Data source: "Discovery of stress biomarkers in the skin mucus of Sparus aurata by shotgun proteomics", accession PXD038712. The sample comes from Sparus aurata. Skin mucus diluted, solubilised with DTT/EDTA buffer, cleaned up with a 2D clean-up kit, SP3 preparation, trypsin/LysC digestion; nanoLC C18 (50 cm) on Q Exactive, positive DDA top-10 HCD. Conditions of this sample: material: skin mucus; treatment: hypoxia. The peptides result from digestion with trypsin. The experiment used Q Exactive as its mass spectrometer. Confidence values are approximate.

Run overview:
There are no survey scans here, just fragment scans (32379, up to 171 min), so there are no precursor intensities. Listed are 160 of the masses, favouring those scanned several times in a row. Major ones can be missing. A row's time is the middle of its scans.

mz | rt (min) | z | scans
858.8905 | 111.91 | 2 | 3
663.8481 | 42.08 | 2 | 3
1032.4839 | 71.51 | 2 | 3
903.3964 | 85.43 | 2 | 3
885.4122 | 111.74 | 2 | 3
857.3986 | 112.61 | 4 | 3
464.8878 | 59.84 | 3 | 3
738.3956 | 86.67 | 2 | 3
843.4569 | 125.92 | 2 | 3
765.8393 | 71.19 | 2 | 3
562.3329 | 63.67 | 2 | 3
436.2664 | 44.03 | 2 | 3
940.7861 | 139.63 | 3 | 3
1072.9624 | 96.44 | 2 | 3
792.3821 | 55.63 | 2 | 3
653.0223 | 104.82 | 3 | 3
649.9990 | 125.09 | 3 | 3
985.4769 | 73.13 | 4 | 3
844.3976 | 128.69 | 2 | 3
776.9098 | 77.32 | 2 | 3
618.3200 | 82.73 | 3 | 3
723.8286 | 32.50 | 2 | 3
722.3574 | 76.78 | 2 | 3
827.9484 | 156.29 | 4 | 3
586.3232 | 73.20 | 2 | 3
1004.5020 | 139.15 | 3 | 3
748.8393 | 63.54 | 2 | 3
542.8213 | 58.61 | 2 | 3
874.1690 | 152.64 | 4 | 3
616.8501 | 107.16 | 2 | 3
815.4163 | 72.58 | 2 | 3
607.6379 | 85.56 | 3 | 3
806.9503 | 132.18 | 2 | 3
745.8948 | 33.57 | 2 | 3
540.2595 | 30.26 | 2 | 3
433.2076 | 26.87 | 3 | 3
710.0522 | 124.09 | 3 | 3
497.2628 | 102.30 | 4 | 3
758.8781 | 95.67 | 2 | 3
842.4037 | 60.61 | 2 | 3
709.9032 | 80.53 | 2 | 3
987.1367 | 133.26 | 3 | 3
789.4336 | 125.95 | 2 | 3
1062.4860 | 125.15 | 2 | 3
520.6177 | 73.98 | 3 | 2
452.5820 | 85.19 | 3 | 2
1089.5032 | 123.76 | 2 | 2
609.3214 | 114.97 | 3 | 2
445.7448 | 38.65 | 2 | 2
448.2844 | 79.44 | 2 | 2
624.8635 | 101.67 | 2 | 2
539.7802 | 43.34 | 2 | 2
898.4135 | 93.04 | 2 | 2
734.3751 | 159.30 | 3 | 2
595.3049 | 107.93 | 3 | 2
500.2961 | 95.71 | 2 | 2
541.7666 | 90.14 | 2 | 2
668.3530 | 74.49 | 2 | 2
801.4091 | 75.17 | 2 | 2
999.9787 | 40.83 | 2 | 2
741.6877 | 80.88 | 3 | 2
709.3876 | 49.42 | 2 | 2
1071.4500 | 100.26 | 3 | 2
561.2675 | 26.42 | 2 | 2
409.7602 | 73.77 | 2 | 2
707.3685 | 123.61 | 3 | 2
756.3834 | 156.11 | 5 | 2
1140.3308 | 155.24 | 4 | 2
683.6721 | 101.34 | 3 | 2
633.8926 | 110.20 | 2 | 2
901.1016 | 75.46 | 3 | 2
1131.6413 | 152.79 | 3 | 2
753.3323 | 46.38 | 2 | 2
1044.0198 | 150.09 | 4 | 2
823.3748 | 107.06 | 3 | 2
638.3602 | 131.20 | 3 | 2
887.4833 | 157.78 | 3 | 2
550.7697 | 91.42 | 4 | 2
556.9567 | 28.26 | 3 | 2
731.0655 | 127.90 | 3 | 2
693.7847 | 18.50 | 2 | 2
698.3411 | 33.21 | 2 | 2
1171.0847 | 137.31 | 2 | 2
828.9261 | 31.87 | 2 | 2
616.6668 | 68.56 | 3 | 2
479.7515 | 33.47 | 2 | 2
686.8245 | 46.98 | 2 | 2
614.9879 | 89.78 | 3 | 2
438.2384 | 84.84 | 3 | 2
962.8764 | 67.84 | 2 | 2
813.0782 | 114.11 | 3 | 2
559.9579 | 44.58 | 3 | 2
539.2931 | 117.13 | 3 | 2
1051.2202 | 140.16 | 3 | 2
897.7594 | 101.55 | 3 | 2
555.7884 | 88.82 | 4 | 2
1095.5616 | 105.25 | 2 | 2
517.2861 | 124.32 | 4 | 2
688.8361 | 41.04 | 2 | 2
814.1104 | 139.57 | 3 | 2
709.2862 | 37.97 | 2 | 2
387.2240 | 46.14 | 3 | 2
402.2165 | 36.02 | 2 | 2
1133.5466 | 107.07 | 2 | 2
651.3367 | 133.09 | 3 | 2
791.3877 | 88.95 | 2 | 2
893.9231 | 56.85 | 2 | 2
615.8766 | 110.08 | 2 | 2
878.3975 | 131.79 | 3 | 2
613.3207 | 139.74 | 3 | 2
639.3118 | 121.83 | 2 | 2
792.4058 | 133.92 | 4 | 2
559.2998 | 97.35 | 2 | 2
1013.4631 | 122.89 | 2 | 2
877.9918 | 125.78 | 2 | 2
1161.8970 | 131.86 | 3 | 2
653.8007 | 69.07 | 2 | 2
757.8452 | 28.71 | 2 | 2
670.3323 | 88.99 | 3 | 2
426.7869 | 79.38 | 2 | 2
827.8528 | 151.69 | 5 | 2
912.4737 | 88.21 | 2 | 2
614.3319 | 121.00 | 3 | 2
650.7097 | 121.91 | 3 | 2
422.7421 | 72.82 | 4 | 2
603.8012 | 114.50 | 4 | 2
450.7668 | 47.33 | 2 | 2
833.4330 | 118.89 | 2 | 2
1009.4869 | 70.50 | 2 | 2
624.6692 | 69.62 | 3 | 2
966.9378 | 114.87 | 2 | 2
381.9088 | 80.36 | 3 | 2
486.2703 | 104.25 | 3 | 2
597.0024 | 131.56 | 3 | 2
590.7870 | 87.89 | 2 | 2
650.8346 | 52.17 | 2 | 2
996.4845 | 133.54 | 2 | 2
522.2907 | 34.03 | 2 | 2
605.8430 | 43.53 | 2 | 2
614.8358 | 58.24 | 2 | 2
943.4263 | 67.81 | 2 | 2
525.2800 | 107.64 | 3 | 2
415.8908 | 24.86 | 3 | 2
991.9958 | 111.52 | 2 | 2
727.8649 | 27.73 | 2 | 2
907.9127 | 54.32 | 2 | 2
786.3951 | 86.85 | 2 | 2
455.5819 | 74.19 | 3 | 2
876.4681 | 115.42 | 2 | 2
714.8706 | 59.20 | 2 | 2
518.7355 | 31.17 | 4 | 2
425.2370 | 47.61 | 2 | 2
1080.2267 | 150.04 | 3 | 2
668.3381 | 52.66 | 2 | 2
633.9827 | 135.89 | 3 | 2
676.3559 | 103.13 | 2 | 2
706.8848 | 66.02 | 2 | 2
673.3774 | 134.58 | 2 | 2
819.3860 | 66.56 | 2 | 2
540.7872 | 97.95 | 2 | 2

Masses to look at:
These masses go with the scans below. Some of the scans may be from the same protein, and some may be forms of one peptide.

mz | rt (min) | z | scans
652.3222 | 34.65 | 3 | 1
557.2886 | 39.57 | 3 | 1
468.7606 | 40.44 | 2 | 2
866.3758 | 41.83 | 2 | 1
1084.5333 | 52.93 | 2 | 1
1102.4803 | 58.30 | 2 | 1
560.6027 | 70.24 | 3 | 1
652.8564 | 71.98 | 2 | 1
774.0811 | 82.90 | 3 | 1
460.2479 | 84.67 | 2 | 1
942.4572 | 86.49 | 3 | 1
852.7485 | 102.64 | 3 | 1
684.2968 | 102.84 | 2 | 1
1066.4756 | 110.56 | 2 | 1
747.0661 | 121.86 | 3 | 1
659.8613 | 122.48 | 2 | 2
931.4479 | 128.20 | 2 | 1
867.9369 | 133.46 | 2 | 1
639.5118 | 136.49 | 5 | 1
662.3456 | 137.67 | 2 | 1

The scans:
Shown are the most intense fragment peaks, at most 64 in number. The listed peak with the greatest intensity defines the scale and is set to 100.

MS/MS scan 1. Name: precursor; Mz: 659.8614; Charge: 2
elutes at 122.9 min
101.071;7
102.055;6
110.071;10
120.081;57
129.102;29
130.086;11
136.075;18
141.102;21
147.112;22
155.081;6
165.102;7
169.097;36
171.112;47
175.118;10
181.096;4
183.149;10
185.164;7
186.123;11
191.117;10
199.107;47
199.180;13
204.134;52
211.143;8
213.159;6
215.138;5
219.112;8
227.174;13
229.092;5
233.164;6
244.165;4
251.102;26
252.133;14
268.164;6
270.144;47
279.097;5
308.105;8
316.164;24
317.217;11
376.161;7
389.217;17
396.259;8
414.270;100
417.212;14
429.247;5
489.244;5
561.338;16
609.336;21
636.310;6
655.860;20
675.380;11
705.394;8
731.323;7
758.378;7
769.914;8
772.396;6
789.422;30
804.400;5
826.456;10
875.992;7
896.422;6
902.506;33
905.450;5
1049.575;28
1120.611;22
Proposed sequence: TPAFLNNFPLGK, probability 99%
Protein: Eukaryotic translation elongation factor 1 gamma (EEF1G, A0A671VRJ6)
Assignments:
| m/z | ion |
|---|---|
| 414.270 | y4+ |
| 120.081 | immonium F |
| 204.134 | y2+ |
| 270.144 | b3+ |
| 199.107 | b2+ |
| 171.112 | a2+ |
| 169.097 | int. PA |
| 902.506 | y8+ |
| 789.422 | y7+ |
| 129.102 | y1-H2O+ |
| 1049.575 | y9+ |
| 316.164 | int. PAF |
| 1120.611 | y10+ |
| 147.112 | y1+ |
| 141.102 | int. PA-CO |
| 609.336 | y11++ |
| 389.217 | a4+ |
| 561.338 | y5+ |
| 252.133 | b3-H2O+ |
| 417.212 | b4+ |
| 130.086 | y1-NH3+ |
| 186.123 | y2-H2O+ |
| 317.217 | y3+ |
| 675.380 | y6+ |
| 191.117 | int. AF-CO |
| 183.149 | int. PL-CO |
| 219.112 | int. AF |
| 396.259 | y4-H2O+ |
| 211.143 | int. PL |
| 758.378 | b7+ |
| 376.161 | int. NNF |
| 772.396 | y7-NH3+ |
| 268.164 | int. PLG |
| 429.247 | int. PAFL |
| 489.244 | int. FLNN |
| 905.450 | b8+ |
| 229.092 | int. NN |
| 181.096 | b2-H2O+ |

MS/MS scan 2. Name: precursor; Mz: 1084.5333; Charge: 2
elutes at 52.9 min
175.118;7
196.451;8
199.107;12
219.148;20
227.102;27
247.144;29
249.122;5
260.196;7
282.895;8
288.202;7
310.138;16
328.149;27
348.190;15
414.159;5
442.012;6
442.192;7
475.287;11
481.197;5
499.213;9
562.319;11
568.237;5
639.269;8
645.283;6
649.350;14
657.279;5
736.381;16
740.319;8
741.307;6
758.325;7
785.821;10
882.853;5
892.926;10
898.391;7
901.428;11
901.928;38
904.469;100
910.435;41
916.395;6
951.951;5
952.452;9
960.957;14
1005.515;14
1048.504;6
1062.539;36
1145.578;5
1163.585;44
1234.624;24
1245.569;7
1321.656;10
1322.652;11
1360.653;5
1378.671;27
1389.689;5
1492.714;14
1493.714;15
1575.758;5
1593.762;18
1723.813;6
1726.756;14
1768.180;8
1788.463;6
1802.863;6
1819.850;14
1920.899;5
Proposed sequence: unknown

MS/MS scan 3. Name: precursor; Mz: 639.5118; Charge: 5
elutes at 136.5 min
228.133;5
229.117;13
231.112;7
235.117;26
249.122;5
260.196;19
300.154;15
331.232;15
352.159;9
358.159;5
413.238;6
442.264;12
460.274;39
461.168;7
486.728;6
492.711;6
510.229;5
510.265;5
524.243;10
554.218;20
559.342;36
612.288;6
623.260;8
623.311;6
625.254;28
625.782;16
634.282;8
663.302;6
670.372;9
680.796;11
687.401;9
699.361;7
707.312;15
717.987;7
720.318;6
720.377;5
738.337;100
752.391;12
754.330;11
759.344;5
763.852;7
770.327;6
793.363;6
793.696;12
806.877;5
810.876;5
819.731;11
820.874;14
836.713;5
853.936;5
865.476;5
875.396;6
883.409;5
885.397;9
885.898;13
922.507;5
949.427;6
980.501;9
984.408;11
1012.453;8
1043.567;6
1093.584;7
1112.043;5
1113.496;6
Proposed sequence: LASDHVDPHLC[+57.0215]DFLETHYLNEQVEAIK, probability 99%
Protein: Ferritin (LOC115576013, A0A671X9N9)
Assignments:
| m/z | ion |
|---|---|
| 738.337 | b7+ |
| 460.274 | y4+ |
| 559.342 | y5+ |
| 235.117 | int. PH |
| 260.196 | y2+ |
| 300.154 | int. VEA |
| 331.232 | y3+ |
| 229.117 | int. VE |
| 793.696 | b20+++ 13C |
| 442.264 | y4-H2O+ |
| 680.796 | b12++ |
| 754.330 | b13++ |
| 524.243 | b5+ |
| 352.159 | int. DHV |
| 670.372 | y6-NH3+ |
| 687.401 | y6+ |
| 623.260 | int. PHLC[+57.0215]D |
| 1043.567 | y9+ |
| 413.238 | int. VEAI |
| 486.728 | b9++ |
| 875.396 | b15++ |
| 770.327 | int. PHLC[+57.0215]DF |
| 663.302 | b17+++ |
| 793.363 | b20+++ |
| 623.311 | b6+ |
| 228.133 | int. LN |
| 810.876 | b14++ |

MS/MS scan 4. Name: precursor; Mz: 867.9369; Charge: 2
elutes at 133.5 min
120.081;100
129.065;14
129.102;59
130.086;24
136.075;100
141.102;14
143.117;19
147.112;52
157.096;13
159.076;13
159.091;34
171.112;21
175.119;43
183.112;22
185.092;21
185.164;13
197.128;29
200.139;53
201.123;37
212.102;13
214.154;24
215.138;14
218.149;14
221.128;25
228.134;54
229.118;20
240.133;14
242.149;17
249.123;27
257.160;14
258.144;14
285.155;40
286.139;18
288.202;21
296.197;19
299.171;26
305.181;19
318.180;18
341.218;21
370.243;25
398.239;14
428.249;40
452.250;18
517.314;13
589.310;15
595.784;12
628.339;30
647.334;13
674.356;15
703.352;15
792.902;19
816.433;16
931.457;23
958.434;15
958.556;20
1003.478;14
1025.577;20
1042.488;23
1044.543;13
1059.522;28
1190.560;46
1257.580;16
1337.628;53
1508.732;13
Proposed sequence: GAVGLFMQDLNHFSAK, probability 99%
Protein: Biliverdin reductase A (blvra, A0A671UCA6)
Assignments:
| m/z | ion |
|---|---|
| 120.081 | immonium F |
| 129.102 | y1-H2O+ |
| 228.134 | b3+ |
| 1337.628 | y11+ |
| 200.139 | a3+ |
| 147.112 | y1+ |
| 1190.560 | y10+ |
| 285.155 | b4+ |
| 201.123 | y2-NH3+ |
| 1059.522 | y9+ |
| 370.243 | a5+ |
| 130.086 | y1-NH3+ |
| 931.457 | y8+ |
| 1042.488 | y9-NH3+ |
| 341.218 | int. AVGL |
| 171.112 | int. AV |
| 229.118 | int. DL |
| 305.181 | y3+ |
| 143.117 | int. AV-CO |
| 452.250 | y4+ |
| 318.180 | int. GLF |
| 816.433 | y7+ |
| 703.352 | y6+ |
| 589.310 | y5+ |
| 218.149 | y2+ |
| 398.239 | b5+ |
| 129.065 | b2+ |
| 257.160 | a4+ |
| 157.096 | int. VG |
| 159.076 | int. SA |
| 595.784 | y10++ |

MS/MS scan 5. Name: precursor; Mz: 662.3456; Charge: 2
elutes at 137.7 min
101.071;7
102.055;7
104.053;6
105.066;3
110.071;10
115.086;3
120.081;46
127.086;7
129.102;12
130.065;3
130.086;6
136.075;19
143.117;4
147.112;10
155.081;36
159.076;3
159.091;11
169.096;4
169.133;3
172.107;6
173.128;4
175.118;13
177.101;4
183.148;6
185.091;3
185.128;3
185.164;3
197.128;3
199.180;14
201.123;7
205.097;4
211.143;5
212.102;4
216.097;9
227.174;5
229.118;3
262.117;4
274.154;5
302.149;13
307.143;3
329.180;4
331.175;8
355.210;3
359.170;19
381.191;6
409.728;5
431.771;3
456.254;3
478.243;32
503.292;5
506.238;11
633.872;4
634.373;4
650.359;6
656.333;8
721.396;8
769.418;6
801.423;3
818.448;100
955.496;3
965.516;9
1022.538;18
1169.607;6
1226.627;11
Proposed sequence: PGFGFPAFSGIAR, probability 99%
Protein: Biliverdin reductase A (blvra, A0A671UCA6)
Assignments:
| m/z | ion |
|---|---|
| 818.448 | y8+ |
| 120.081 | immonium F |
| 155.081 | b2+ |
| 478.243 | a5+ |
| 359.170 | b4+ |
| 1022.538 | y10+ |
| 175.118 | y1+ |
| 302.149 | b3+ |
| 506.238 | b5+ |
| 1226.627 | y12+ |
| 965.516 | y9+ |
| 331.175 | a4+ |
| 721.396 | y7+ |
| 127.086 | a2+ |
| 1169.607 | y11+ |
| 650.359 | y6+ |
| 274.154 | a3+ |
| 409.728 | y8++ |
| 503.292 | y5+ |
| 329.180 | int. SGIA |
| 205.097 | int. GF |
| 169.096 | int. PA |
| 262.117 | int. GFG |
| 177.101 | int. GF-CO |
| 801.423 | y8-NH3+ |
| 185.128 | int. IA |

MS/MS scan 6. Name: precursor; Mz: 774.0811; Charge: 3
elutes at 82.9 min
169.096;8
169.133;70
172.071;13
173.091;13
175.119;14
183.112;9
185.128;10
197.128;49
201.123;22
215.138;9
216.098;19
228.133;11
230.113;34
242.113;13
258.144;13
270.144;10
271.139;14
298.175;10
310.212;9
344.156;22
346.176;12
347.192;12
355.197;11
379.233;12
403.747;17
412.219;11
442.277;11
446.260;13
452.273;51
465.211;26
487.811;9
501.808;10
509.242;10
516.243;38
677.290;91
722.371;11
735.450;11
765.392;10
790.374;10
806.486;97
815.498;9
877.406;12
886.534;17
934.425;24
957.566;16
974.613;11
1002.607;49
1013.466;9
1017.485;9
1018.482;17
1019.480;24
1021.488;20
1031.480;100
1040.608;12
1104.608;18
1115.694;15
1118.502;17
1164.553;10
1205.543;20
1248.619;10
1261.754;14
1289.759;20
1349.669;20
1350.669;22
Proposed sequence: LATRPPVAPVLSSPGSLPDC[+57.0215]GTK, probability 99%
Protein: Ring finger protein 31 (RNF31, A0A671YEL0)
Assignments:
| m/z | ion |
|---|---|
| 1031.480 | y10+ |
| 806.486 | b8+ |
| 677.290 | y6+ |
| 169.133 | int. PV-CO |
| 452.273 | b9++ |
| 1002.607 | b10+ |
| 197.128 | int. PV |
| 516.243 | y10++ |
| 465.211 | y4+ |
| 934.425 | y9+ |
| 201.123 | int. LS |
| 1289.759 | b13+ |
| 1205.543 | y12+ |
| 403.747 | b8++ |
| 1118.502 | y11+ |
| 1115.694 | b11+ |
| 1261.754 | a13+ |
| 173.091 | int. AT |
| 258.144 | int. GSL |
| 242.113 | int. SPG |
| 877.406 | y8+ |
| 735.450 | b7+ |
| 974.613 | a10+ |
| 355.197 | int. PGSL |
| 442.277 | b4+ |
| 790.374 | y7+ |
| 501.808 | b10++ |
| 298.175 | int. SLP |
| 185.128 | b2+ |
| 310.212 | int. PVL |
| 183.112 | int. LS-H2O |
| 1013.466 | y10-H2O+ |
| 169.096 | int. AP |

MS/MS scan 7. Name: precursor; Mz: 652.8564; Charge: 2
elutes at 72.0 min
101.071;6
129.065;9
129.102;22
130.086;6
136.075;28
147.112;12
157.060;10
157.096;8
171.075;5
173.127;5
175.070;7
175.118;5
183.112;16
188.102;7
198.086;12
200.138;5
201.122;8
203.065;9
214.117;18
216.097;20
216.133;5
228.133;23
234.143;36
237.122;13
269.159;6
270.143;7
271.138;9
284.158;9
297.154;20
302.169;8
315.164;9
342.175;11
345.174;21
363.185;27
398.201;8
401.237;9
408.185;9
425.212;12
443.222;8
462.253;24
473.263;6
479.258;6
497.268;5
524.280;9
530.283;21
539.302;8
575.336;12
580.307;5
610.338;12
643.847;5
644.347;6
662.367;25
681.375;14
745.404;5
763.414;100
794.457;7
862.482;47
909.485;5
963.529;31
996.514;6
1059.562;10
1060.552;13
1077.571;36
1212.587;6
Proposed sequence: AGVNTVTSLVESK, probability 99%
Protein: 60S ribosomal protein L7a (RPL7A, A0A671W8S7)
Assignments:
| m/z | ion |
|---|---|
| 763.414 | y7+ |
| 862.482 | y8+ |
| 234.143 | y2+ |
| 1077.571 | y10+ |
| 963.529 | y9+ |
| 363.185 | y3+ |
| 662.367 | y6+ |
| 462.253 | y4+ |
| 228.133 | b3+ |
| 129.102 | y1-H2O+ |
| 345.174 | y3-H2O+ |
| 530.283 | y10-H2O++ |
| 297.154 | int. VNT-H2O |
| 216.097 | int. NT |
| 214.117 | int. VN |
| 183.112 | int. TV-H2O |
| 1060.552 | y10-NH3+ |
| 425.212 | b5-H2O+ |
| 575.336 | y5+ |
| 147.112 | y1+ |
| 198.086 | int. NT-H2O |
| 342.175 | b4+ |
| 1059.562 | y10-H2O+ |
| 315.164 | int. VNT |
| 129.065 | b2+ |
| 401.237 | int. VTSL |
| 524.280 | b6-H2O+ |
| 271.138 | int. GVN |
| 284.158 | int. TVT-H2O |
| 443.222 | b5+ |
| 157.096 | int. GV |
| 302.169 | int. TVT |
| 201.122 | int. TV |
| 188.102 | int. NT-CO |
| 644.347 | precursor-H2O++ 13C |
| 101.071 | a2+ |
| 473.263 | y9-H2O++ |
| 130.086 | y1-NH3+ |
| 216.133 | y2-H2O+ |
| 200.138 | a3+ |
| 745.404 | y7-H2O+ |
| 643.847 | precursor-H2O++ |
| 173.127 | int. TV-CO |
| 580.307 | y11-NH3++ |
Likely also present: SDGGYTYDTSDLAALHNR, 3+, precursor 652.63. Ions: y1+ 175.118, b2+ 203.065, y4+ 539.302, y5+ 610.338, y6+ 681.375, y7+ 794.457, y8+ 909.485, y9+ 996.514, y11+ 1212.587

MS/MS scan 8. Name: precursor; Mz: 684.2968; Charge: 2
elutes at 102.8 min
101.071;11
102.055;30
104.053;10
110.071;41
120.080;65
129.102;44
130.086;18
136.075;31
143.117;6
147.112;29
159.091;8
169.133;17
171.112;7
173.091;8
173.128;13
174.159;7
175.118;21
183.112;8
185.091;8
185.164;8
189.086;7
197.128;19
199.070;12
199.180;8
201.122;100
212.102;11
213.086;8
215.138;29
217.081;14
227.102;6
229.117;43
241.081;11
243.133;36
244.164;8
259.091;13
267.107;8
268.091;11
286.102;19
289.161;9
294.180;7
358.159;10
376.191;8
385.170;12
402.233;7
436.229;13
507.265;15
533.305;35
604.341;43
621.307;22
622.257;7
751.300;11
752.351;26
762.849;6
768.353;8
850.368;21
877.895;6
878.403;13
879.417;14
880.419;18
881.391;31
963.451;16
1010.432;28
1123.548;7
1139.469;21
Proposed sequence: DLEEEMNAFNR, probability 99%
Protein: Septin (SEPTIN8, A0A671YAC4)
Assignments:
| m/z | ion |
|---|---|
| 201.122 | a2+ |
| 120.080 | immonium F |
| 229.117 | b2+ |
| 881.391 | y7+ |
| 102.055 | immonium E |
| 1010.432 | y8+ |
| 752.351 | y6+ |
| 621.307 | y5+ |
| 175.118 | y1+ |
| 1139.469 | y9+ |
| 507.265 | y4+ |
| 436.229 | y3+ |
| 358.159 | b3+ |
| 104.053 | immonium M |
| 289.161 | y2+ |

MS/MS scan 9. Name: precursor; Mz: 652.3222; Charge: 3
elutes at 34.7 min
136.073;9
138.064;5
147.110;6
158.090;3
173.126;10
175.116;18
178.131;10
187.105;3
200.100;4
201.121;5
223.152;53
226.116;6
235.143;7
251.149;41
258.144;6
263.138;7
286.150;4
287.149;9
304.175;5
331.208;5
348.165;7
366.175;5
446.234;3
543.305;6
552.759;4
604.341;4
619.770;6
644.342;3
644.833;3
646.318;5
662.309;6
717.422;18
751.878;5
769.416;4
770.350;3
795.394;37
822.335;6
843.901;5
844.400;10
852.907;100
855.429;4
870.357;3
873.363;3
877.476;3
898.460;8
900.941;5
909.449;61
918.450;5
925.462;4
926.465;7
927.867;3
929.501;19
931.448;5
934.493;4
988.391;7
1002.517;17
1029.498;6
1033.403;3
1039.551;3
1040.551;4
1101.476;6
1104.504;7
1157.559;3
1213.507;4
Proposed sequence: HLDSSSNERPDISTIQR, probability 99%
Protein: 5'-nucleotidase, cytosolic IIb (nt5c2b, A0A671U8F5)
Assignments:
| m/z | ion |
|---|---|
| 852.907 | y15++ |
| 909.449 | y16++ |
| 223.152 | a2+ |
| 251.149 | b2+ |
| 795.394 | y14++ |
| 929.501 | y8+ |
| 175.116 | y1+ |
| 717.422 | y6+ |
| 844.400 | y15-NH3++ |
| 173.126 | int. IS-CO |
| 348.165 | b3-H2O+ |
| 619.770 | b11++ |
| 543.305 | y9++ |
| 751.878 | y13++ |
| 843.901 | y15-H2O++ |
| 646.318 | precursor-H2O+++ |
| 201.121 | int. IS |
| 366.175 | b3+ |
| 900.941 | y16-NH3++ |
| 604.341 | y5+ |
| 286.150 | y2-NH3+ |
| 870.357 | b8+ |
| 158.090 | y1-NH3+ |
| 770.350 | b14++ |

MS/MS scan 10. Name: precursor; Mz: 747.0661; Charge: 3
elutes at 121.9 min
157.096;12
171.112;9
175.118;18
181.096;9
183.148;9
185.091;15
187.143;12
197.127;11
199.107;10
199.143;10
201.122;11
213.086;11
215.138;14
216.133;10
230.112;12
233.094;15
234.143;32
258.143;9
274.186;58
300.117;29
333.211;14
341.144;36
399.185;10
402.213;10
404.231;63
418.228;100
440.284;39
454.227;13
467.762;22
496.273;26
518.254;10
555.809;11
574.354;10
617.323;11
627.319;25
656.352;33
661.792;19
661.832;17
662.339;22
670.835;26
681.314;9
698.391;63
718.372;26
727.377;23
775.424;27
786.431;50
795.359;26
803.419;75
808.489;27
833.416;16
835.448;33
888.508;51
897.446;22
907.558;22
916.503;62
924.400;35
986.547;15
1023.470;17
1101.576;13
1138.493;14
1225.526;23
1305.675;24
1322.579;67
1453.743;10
Proposed sequence: RNLSLGGHVGFDSLPDQLVSK, probability 99%
Protein: Septin (SEPTIN8, A0A671YAC4)
Assignments:
| m/z | ion |
|---|---|
| 418.228 | b8++ |
| 698.391 | b7+ |
| 916.503 | b9-H2O+ |
| 786.431 | y7+ |
| 341.144 | int. PDQ |
| 835.448 | b8+ |
| 234.143 | y2+ |
| 496.273 | b10++ |
| 718.372 | b14-H2O++ |
| 670.835 | b13++ |
| 627.319 | b12++ |
| 727.377 | b14++ |
| 897.446 | b17++ |
| 662.339 | b13-H2O++ 13C |
| 467.762 | b9++ |
| 661.832 | b13-H2O++ |
| 833.416 | b16++ |
| 185.091 | int. PD-CO |
| 986.547 | y9+ |
| 215.138 | y4-NH3++ |
| 333.211 | y3+ |
| 454.227 | int. LPDQ |
| 1101.576 | y10+ |
| 157.096 | int. VG |
| 213.086 | int. PD |
| 201.122 | int. LS |
| 1453.743 | b14+ |
| 216.133 | y2-H2O+ |
| 574.354 | y5+ |
| 258.143 | int. SLG |
| 171.112 | int. LG |
Likely also present: GRPITMFIPSDVENYEDVR, 3+, precursor 746.70. Ions: y1+ 175.118, y2+ 274.186, y4+ 518.254, b6+ 656.352, y5+ 681.314, y6+ 795.359, b7+ 803.419, y7+ 924.400, y8+ 1023.470, y9+ 1138.493, y10+ 1225.526, y11+ 1322.579

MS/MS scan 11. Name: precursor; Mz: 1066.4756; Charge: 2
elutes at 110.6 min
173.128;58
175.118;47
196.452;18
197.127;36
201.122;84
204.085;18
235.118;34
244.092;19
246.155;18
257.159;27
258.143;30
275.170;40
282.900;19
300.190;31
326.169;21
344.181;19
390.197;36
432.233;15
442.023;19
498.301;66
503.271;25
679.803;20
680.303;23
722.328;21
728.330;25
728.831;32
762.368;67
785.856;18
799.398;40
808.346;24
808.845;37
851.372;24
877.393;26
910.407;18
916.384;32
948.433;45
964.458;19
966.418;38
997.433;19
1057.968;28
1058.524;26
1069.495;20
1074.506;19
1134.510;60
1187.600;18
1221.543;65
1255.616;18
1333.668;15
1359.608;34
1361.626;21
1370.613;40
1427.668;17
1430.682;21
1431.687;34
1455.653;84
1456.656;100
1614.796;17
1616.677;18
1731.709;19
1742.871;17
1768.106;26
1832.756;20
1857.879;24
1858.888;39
Proposed sequence: no reliable match
Several fragments fit a peptide of similar m/z: SIVTDC[+57.0215]PHSWADC[+57.0215]VAWAR, 2+, precursor 1065.98. Ions: y1+ 175.118, b2+ 201.122, y2+ 246.155, b3+ 300.190, y3+ 432.233, y4+ 503.271, y6+ 762.368, y7+ 877.393, b8+ 910.407, y8+ 948.433, y9+ 1134.510, y10+ 1221.543, y12+ 1455.653

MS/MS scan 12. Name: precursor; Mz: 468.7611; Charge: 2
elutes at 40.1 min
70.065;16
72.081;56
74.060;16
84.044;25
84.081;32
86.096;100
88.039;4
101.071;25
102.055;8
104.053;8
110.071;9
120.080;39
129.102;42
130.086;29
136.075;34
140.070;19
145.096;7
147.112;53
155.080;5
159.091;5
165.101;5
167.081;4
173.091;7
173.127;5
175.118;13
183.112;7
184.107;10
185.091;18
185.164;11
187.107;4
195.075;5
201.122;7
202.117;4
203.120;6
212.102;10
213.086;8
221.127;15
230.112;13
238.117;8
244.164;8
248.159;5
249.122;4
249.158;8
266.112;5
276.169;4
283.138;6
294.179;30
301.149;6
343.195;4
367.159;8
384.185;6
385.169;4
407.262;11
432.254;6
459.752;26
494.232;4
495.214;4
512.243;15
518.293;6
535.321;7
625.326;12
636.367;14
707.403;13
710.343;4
Proposed sequence: QTATQLFK, probability 99%
Protein: 60S ribosomal protein L7a (RPL7A, A0A671W8S7)
Assignments:
| m/z | ion |
|---|---|
| 86.096 | immonium L/I |
| 147.112 | y1+ |
| 129.102 | y1-H2O+ |
| 120.080 | immonium F |
| 84.081 | immonium K-NH3 |
| 294.179 | y2+ |
| 130.086 | y1-NH3+ |
| 459.752 | precursor-H2O++ |
| 101.071 | a1+ |
| 84.044 | immonium Q-NH3 |
| 74.060 | immonium T |
| 512.243 | b5-H2O+ |
| 636.367 | y5+ |
| 230.112 | b2+ |
| 707.403 | y6+ |
| 625.326 | b6-H2O+ |
| 407.262 | y3+ |
| 212.102 | b2-H2O+ |
| 213.086 | b2-NH3+ |
| 173.091 | int. TA |
| 145.096 | int. TA-CO |
| 535.321 | y4+ |
| 283.138 | b3-H2O+ |
| 518.293 | y4-NH3+ |
| 384.185 | b4-H2O+ |
| 301.149 | b3+ |
| 155.080 | int. TA-H2O |
| 385.169 | b4-NH3+ |
| 202.117 | a2+ |
| 276.169 | y2-H2O+ |
| 343.195 | int. TQL |

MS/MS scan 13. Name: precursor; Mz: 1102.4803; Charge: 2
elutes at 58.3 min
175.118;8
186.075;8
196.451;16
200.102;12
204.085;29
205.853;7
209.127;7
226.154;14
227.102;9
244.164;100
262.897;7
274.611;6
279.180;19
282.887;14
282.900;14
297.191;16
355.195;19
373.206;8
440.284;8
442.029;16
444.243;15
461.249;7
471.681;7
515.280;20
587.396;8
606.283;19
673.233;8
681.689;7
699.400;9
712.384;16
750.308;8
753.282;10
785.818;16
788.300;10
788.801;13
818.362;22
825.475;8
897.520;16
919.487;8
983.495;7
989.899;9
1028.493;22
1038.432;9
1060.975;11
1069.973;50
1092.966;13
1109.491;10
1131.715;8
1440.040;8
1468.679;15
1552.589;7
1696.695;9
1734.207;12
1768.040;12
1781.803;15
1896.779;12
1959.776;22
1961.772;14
Proposed sequence: KPAPEEEM[+15.9949]DDC[+57.0215]DAALAAEPK selected as M+1, probability 90%
Protein: Eukaryotic translation elongation factor 1 gamma (EEF1G, A0A671VRJ6)
Assignments:
| m/z | ion |
|---|---|
| 244.164 | y2+ |
| 1069.973 | precursor-CH4SO++ |
| 1959.776 | b18+ |
| 515.280 | y5+ |
| 279.180 | b3-H2O+ |
| 355.195 | y3-H2O+ |
| 297.191 | b3+ |
| 444.243 | y4+ |
| 226.154 | b2+ |
| 1092.966 | precursor-H2O++ |
| 788.801 | b14++ 13C |
| 788.300 | b14++ |
| 699.400 | y7+ |
| 373.206 | y3+ |
| 209.127 | b2-NH3+ |

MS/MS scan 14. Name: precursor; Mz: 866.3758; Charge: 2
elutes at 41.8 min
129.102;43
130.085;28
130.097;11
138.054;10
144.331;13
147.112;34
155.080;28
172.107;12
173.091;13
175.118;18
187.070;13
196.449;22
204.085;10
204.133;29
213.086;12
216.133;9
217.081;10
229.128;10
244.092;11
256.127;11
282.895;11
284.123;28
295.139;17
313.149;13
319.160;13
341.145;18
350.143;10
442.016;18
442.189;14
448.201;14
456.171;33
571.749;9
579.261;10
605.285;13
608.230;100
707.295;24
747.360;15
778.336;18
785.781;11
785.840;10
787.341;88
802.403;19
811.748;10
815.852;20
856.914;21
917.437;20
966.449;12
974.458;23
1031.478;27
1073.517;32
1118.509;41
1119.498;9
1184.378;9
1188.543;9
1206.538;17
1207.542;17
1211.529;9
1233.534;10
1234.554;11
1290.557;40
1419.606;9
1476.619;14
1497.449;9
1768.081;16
Proposed sequence: TGPGEGDSGGPLVC[+57.0215]EDGK, probability 99%
Protein: trypsin (si:ch211-212d10.1, A0A671UD69)
Assignments:
| m/z | ion |
|---|---|
| 608.230 | y5+ |
| 787.341 | y16++ |
| 129.102 | y1-H2O+ |
| 1118.509 | y11+ |
| 1290.557 | y13+ |
| 147.112 | y1+ |
| 456.171 | int. PGEGD |
| 204.133 | y2+ |
| 284.123 | int. PGE |
| 155.080 | int. GP |
| 130.085 | y1-NH3+ |
| 1031.478 | y10+ |
| 707.295 | y6+ |
| 974.458 | y9+ |
| 815.852 | y17++ |
| 917.437 | y8+ |
| 778.336 | y16-H2O++ |
| 341.145 | int. GPGE |
| 295.139 | b4-H2O+ |
| 448.201 | y4+ |
| 442.189 | b5+ |
| 1476.619 | y15+ |
| 313.149 | b4+ |
| 319.160 | y3+ |
| 187.070 | int. GE |
| 244.092 | int. GEG |
| 256.127 | b3+ |
| 1233.534 | y12+ |
| 1419.606 | y14+ |

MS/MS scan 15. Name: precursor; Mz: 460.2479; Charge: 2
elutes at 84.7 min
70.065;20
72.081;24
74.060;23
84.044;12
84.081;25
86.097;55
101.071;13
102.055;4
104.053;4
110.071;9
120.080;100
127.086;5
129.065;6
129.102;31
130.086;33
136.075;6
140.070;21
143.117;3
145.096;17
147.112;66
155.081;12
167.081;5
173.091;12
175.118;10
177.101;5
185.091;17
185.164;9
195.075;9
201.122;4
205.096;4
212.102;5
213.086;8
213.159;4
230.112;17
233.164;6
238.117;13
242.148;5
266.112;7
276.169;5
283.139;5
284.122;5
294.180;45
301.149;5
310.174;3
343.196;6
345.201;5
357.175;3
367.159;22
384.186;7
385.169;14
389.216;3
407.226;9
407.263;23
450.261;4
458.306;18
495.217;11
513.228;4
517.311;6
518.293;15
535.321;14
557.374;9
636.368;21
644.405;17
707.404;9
Relative to scan 12, the neutral mass is about 17.03 Da lighter. Recurring here: scan 12's y1+, y2+, y3+, y4+, y5+ and y6+. Shifted by that mass: that scan's b2+ to 213.086, b3+ to 284.122.
Proposed sequence: [-17.0265]-QTATQLFK, probability 99%
Protein: 60S ribosomal protein L7a (RPL7A, A0A671W8S7)
Assignments:
| m/z | ion |
|---|---|
| 120.080 | immonium F |
| 147.112 | y1+ |
| 86.097 | immonium L/I |
| 294.180 | y2+ |
| 130.086 | y1-NH3+ |
| 129.102 | y1-H2O+ |
| 84.081 | immonium K-NH3 |
| 407.263 | y3+ |
| 74.060 | immonium T |
| 367.159 | b4-H2O+ |
| 636.368 | y5+ |
| 185.091 | a2+ |
| 145.096 | int. TA-CO |
| 230.112 | int. TQ |
| 518.293 | y4-NH3+ |
| 385.169 | b4+ |
| 535.321 | y4+ |
| 101.071 | immonium Q |
| 155.081 | int. TA-H2O |
| 173.091 | int. TA |
| 84.044 | a1+ |
| 495.217 | b5-H2O+ |
| 707.404 | y6+ |
| 195.075 | b2-H2O+ |
| 213.086 | b2+ |
| 266.112 | b3-H2O+ |
| 517.311 | y4-H2O+ |
| 343.196 | int. TQL |
| 276.169 | y2-H2O+ |
| 301.149 | int. ATQ |
| 283.139 | int. ATQ-H2O |
| 242.148 | int. QL |
| 212.102 | int. TQ-H2O |
| 345.201 | y6-H2O++ |
| 284.122 | b3+ |
| 513.228 | b5+ |
| 357.175 | a4+ |
| 389.216 | int. QLF |
| 310.174 | y5-NH3++ |

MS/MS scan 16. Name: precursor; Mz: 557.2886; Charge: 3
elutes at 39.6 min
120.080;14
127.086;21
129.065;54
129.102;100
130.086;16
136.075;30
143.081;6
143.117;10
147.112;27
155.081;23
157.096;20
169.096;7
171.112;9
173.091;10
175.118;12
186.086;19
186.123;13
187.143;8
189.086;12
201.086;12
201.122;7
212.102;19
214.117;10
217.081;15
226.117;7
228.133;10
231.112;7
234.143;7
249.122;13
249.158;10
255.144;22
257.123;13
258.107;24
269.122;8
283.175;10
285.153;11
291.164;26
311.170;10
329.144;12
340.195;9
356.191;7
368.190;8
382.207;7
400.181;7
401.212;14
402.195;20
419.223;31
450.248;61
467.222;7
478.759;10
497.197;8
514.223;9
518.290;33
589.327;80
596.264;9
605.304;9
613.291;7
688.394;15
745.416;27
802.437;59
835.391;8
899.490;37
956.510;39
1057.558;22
Proposed sequence: GAEAANVTGPGGVAVQGSK, probability 99%
Protein: Y box binding protein 1 (YBX1, A0A671TKV3)
Assignments:
| m/z | ion |
|---|---|
| 129.102 | y1-H2O+ |
| 589.327 | y6+ |
| 450.248 | y10++ |
| 802.437 | y9+ |
| 129.065 | b2+ |
| 956.510 | y11+ |
| 899.490 | y10+ |
| 518.290 | y5+ |
| 419.223 | y4+ |
| 745.416 | y8+ |
| 147.112 | y1+ |
| 291.164 | y3+ |
| 258.107 | b3+ |
| 155.081 | int. GP |
| 1057.558 | y12+ |
| 127.086 | int. GP-CO |
| 157.096 | int. GV |
| 402.195 | y4-NH3+ |
| 212.102 | int. GPG |
| 186.086 | int. AN |
| 130.086 | y1-NH3+ |
| 688.394 | y7+ |
| 401.212 | y4-H2O+ |
| 186.123 | int. NV-CO |
| 257.123 | int. AAN |
| 329.144 | b4+ |
| 201.086 | int. AE |
| 285.153 | int. ANV |
| 311.170 | int. PGGV |
| 143.117 | int. VA-CO |
| 228.133 | int. VQ |
| 478.759 | y11++ |
| 173.091 | int. AE-CO |
| 214.117 | int. NV |
| 171.112 | int. VA |
| 514.223 | b6+ |
| 596.264 | b7-NH3+ |
| 269.122 | int. GPGG |
| 497.197 | b6-NH3+ |
| 400.181 | b5+ |
| 201.122 | int. VT |
| 234.143 | y2+ |
| 613.291 | b7+ |
| 356.191 | int. AANV |
| 382.207 | int. PGGVA |
| 143.081 | int. AA |

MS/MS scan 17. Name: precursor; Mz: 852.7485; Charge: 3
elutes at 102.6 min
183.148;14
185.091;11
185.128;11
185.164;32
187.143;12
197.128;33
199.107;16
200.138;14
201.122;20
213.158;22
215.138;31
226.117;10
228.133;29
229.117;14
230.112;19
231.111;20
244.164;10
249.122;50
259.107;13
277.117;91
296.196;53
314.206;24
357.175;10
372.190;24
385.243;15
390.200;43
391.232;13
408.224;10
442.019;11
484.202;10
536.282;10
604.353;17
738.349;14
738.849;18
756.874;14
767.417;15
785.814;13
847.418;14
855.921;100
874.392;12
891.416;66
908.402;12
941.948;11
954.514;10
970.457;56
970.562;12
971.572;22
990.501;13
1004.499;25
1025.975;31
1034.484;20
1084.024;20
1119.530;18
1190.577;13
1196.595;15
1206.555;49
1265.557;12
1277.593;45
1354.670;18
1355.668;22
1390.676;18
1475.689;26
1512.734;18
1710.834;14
Proposed sequence: EFIVQGGDPTGTGTGGESVYGRPFK, probability 99%
Protein: Spliceosome-associated protein CWC27 homolog (CWC27, A0A671WNS3)
Assignments:
| m/z | ion |
|---|---|
| 855.921 | y17++ |
| 277.117 | b2+ |
| 970.457 | y20++ |
| 249.122 | a2+ |
| 390.200 | b3+ |
| 185.164 | int. IV-CO |
| 1025.975 | y21-NH3++ |
| 228.133 | int. VQ |
| 372.190 | b3-H2O+ |
| 1355.668 | y13+ 13C |
| 213.158 | int. IV |
| 1084.024 | y22++ |
| 1034.484 | y21++ |
| 1354.670 | y13+ |
| 1512.734 | y15+ |
| 604.353 | y5+ |
| 199.107 | int. PT |
| 1196.595 | y11+ |
| 767.417 | y6+ |
| 200.138 | int. VQ-CO |
| 1710.834 | y17+ |
| 756.874 | y15++ |
| 259.107 | b2-H2O+ |
| 391.232 | y3+ |
| 941.948 | y19++ |
| 357.175 | int. PTGT |
Likely also present: LTVLASDLPEEQFNK, 2+, precursor 852.45. Ions: b2+ 215.138, b3+ 314.206, y3+ 408.224, y4+ 536.282, y7+ 891.416, y8+ 1004.499, y9+ 1119.530, y10+ 1206.555, y11+ 1277.593, y12+ 1390.676

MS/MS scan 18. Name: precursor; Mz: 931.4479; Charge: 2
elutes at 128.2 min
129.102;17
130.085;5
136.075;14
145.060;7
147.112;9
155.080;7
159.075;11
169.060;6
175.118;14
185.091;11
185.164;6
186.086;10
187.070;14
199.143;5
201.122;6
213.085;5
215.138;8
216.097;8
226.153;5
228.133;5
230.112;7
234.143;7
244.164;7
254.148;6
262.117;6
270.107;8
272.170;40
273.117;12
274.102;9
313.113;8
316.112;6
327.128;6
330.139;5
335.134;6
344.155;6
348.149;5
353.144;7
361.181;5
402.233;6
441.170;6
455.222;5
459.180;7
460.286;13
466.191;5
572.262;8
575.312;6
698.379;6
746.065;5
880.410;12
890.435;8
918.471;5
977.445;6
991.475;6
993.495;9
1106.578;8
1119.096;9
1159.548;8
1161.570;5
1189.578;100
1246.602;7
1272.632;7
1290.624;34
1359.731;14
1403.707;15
Proposed sequence: DASGQLTPTTWEDALTR, probability 99%
Protein: NADH-ubiquinone oxidoreductase 75 kDa subunit, mitochondrial (NDUFS1, A0A671UI22)
Assignments:
| m/z | ion |
|---|---|
| 1189.578 | y10+ |
| 1290.624 | y11+ |
| 1403.707 | y12+ |
| 175.118 | y1+ |
| 187.070 | b2+ |
| 460.286 | y4+ |
| 273.117 | int. SGQ |
| 159.075 | a2+ |
| 186.086 | int. GQ |
| 274.102 | b3+ |
| 216.097 | int. ASG |
| 313.113 | b4-H2O+ |
| 890.435 | y7+ |
| 215.138 | int. LT |
| 572.262 | b6+ |
| 459.180 | b5+ |
| 145.060 | int. SG |
| 316.112 | int. EDA |
| 575.312 | y5+ |
| 169.060 | b2-H2O+ |
| 344.155 | int. ASGQ |
| 441.170 | b5-H2O+ |
| 991.475 | y8+ |

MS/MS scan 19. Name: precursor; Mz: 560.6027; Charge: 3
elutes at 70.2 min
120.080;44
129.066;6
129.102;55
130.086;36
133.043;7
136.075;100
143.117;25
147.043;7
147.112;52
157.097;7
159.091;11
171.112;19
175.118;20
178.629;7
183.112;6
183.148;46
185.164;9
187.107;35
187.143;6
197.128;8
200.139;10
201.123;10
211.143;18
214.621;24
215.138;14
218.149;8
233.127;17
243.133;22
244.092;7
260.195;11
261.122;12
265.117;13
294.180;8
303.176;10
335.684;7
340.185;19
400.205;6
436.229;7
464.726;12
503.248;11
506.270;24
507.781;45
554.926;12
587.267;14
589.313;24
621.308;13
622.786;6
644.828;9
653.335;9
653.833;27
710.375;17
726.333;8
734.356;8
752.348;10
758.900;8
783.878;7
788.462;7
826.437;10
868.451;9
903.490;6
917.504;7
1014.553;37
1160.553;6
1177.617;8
Compared with scan 8, this peptide measures about 312.21 Da heavier. The peaks in common include scan 8's y1+, y3+, y5+ and y6+.
Proposed sequence: RRDLEEEMNAFNR, probability 99%
Protein: Septin (SEPTIN8, A0A671YAC4)
Assignments:
| m/z | ion |
|---|---|
| 120.080 | immonium F |
| 214.621 | b3++ |
| 175.118 | y1+ |
| 587.267 | b9++ |
| 621.308 | y5+ |
| 464.726 | b7++ |
| 554.926 | precursor-NH3+++ |
| 752.348 | y6+ |
| 653.335 | b5-NH3+ |
| 335.684 | b5++ |
| 436.229 | y3+ |
| 400.205 | b6++ |
| 622.786 | b10++ |

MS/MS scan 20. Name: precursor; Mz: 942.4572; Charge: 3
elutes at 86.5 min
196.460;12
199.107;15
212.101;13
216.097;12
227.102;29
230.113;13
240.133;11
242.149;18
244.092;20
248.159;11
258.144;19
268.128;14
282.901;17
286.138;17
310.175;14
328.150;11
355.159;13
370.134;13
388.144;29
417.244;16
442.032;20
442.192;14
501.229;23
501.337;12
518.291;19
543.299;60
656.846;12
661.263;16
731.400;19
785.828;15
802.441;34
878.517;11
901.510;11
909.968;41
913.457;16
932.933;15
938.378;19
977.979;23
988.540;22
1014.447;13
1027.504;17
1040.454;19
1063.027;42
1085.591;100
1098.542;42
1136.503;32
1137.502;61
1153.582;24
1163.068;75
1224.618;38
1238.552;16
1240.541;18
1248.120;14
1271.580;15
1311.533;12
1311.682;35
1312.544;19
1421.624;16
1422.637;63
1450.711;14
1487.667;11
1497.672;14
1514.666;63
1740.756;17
Proposed sequence: AGDSGIEAAVERDGGEPEPSVANVTGGGVK, probability 99%
Protein: Ring finger protein 31 (RNF31, A0A671YEL0)
Assignments:
| m/z | ion |
|---|---|
| 1085.591 | y12+ |
| 1163.068 | y24++ |
| 1514.666 | b16+ |
| 543.299 | y12++ |
| 1098.542 | y23++ |
| 1063.027 | y22++ |
| 1311.682 | y14+ |
| 802.441 | y9+ |
| 388.144 | b5+ |
| 227.102 | int. EP |
| 501.229 | b6+ |
| 977.979 | y20++ |
| 988.540 | y11+ |
| 244.092 | b3+ |
| 731.400 | y8+ |
| 258.144 | int. SGI |
| 518.291 | y6+ |
| 242.149 | int. AAV |
| 1027.504 | y21++ |
| 1740.756 | b18+ |
| 913.457 | y19++ |
| 417.244 | y5+ |
| 1271.580 | b13+ |
| 199.107 | int. EP-CO |
| 1248.120 | y26++ |
| 370.134 | b5-H2O+ |
| 216.097 | a3+ |
| 901.510 | y10+ |
| 240.133 | int. SGI-H2O |

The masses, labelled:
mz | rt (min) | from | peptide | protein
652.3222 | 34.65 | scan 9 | HLDSSSNERPDISTIQR | nt5c2b
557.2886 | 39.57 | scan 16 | GAEAANVTGPGGVAVQGSK | YBX1
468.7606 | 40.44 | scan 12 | QTATQLFK | RPL7A
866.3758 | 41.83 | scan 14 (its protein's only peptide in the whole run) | TGPGEGDSGGPLVC[+57.0215]EDGK | si:ch211-212d10.1 (rests on one peptide)
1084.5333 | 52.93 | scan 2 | unlabelled | -
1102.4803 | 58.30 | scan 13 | KPAPEEEM[+15.9949]DDC[+57.0215]DAALAAEPK selected as M+1 | EEF1G
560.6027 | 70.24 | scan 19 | RRDLEEEMNAFNR | SEPTIN8
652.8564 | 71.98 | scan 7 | AGVNTVTSLVESK | RPL7A
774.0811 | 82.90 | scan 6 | LATRPPVAPVLSSPGSLPDC[+57.0215]GTK | RNF31
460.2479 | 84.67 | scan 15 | [-17.0265]-QTATQLFK | RPL7A
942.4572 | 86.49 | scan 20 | AGDSGIEAAVERDGGEPEPSVANVTGGGVK | RNF31
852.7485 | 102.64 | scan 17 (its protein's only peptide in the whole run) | EFIVQGGDPTGTGTGGESVYGRPFK | CWC27 (rests on one peptide)
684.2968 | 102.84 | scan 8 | DLEEEMNAFNR | SEPTIN8
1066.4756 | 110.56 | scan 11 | unlabelled | -
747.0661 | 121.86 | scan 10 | RNLSLGGHVGFDSLPDQLVSK | SEPTIN8
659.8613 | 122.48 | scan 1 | TPAFLNNFPLGK | EEF1G
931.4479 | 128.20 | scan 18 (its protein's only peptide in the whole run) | DASGQLTPTTWEDALTR | NDUFS1 (rests on one peptide)
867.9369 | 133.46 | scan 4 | GAVGLFMQDLNHFSAK | blvra
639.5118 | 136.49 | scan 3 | LASDHVDPHLC[+57.0215]DFLETHYLNEQVEAIK | Ferritin (A0A671X9N9)
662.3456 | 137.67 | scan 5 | PGFGFPAFSGIAR | blvra

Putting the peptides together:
- Scans 1 and 13: 2 peptides of Eukaryotic translation elongation factor 1 gamma (EEF1G, A0A671VRJ6). These scans cover residues 46-57 and 256-275 of its 429 residues.
- Scans 4 and 5: 2 peptides of Biliverdin reductase A (blvra, A0A671UCA6). These scans cover residues 154-166 and 241-256 of its 289 residues.
- Scans 6 and 20: 2 peptides of Ring finger protein 31 (RNF31, A0A671YEL0). These scans cover residues 411-433 and 567-596 of its 1112 residues.
- Scans 7, 12 and 15: 2 peptides of 60S ribosomal protein L7a (RPL7A, A0A671W8S7). These scans cover residues 90-97 and 138-150 of its 266 residues.
- Scans 8, 10 and 19: 3 peptides of Septin (SEPTIN8, A0A671YAC4). These scans cover residues 17-37 and 389-401 of its 478 residues.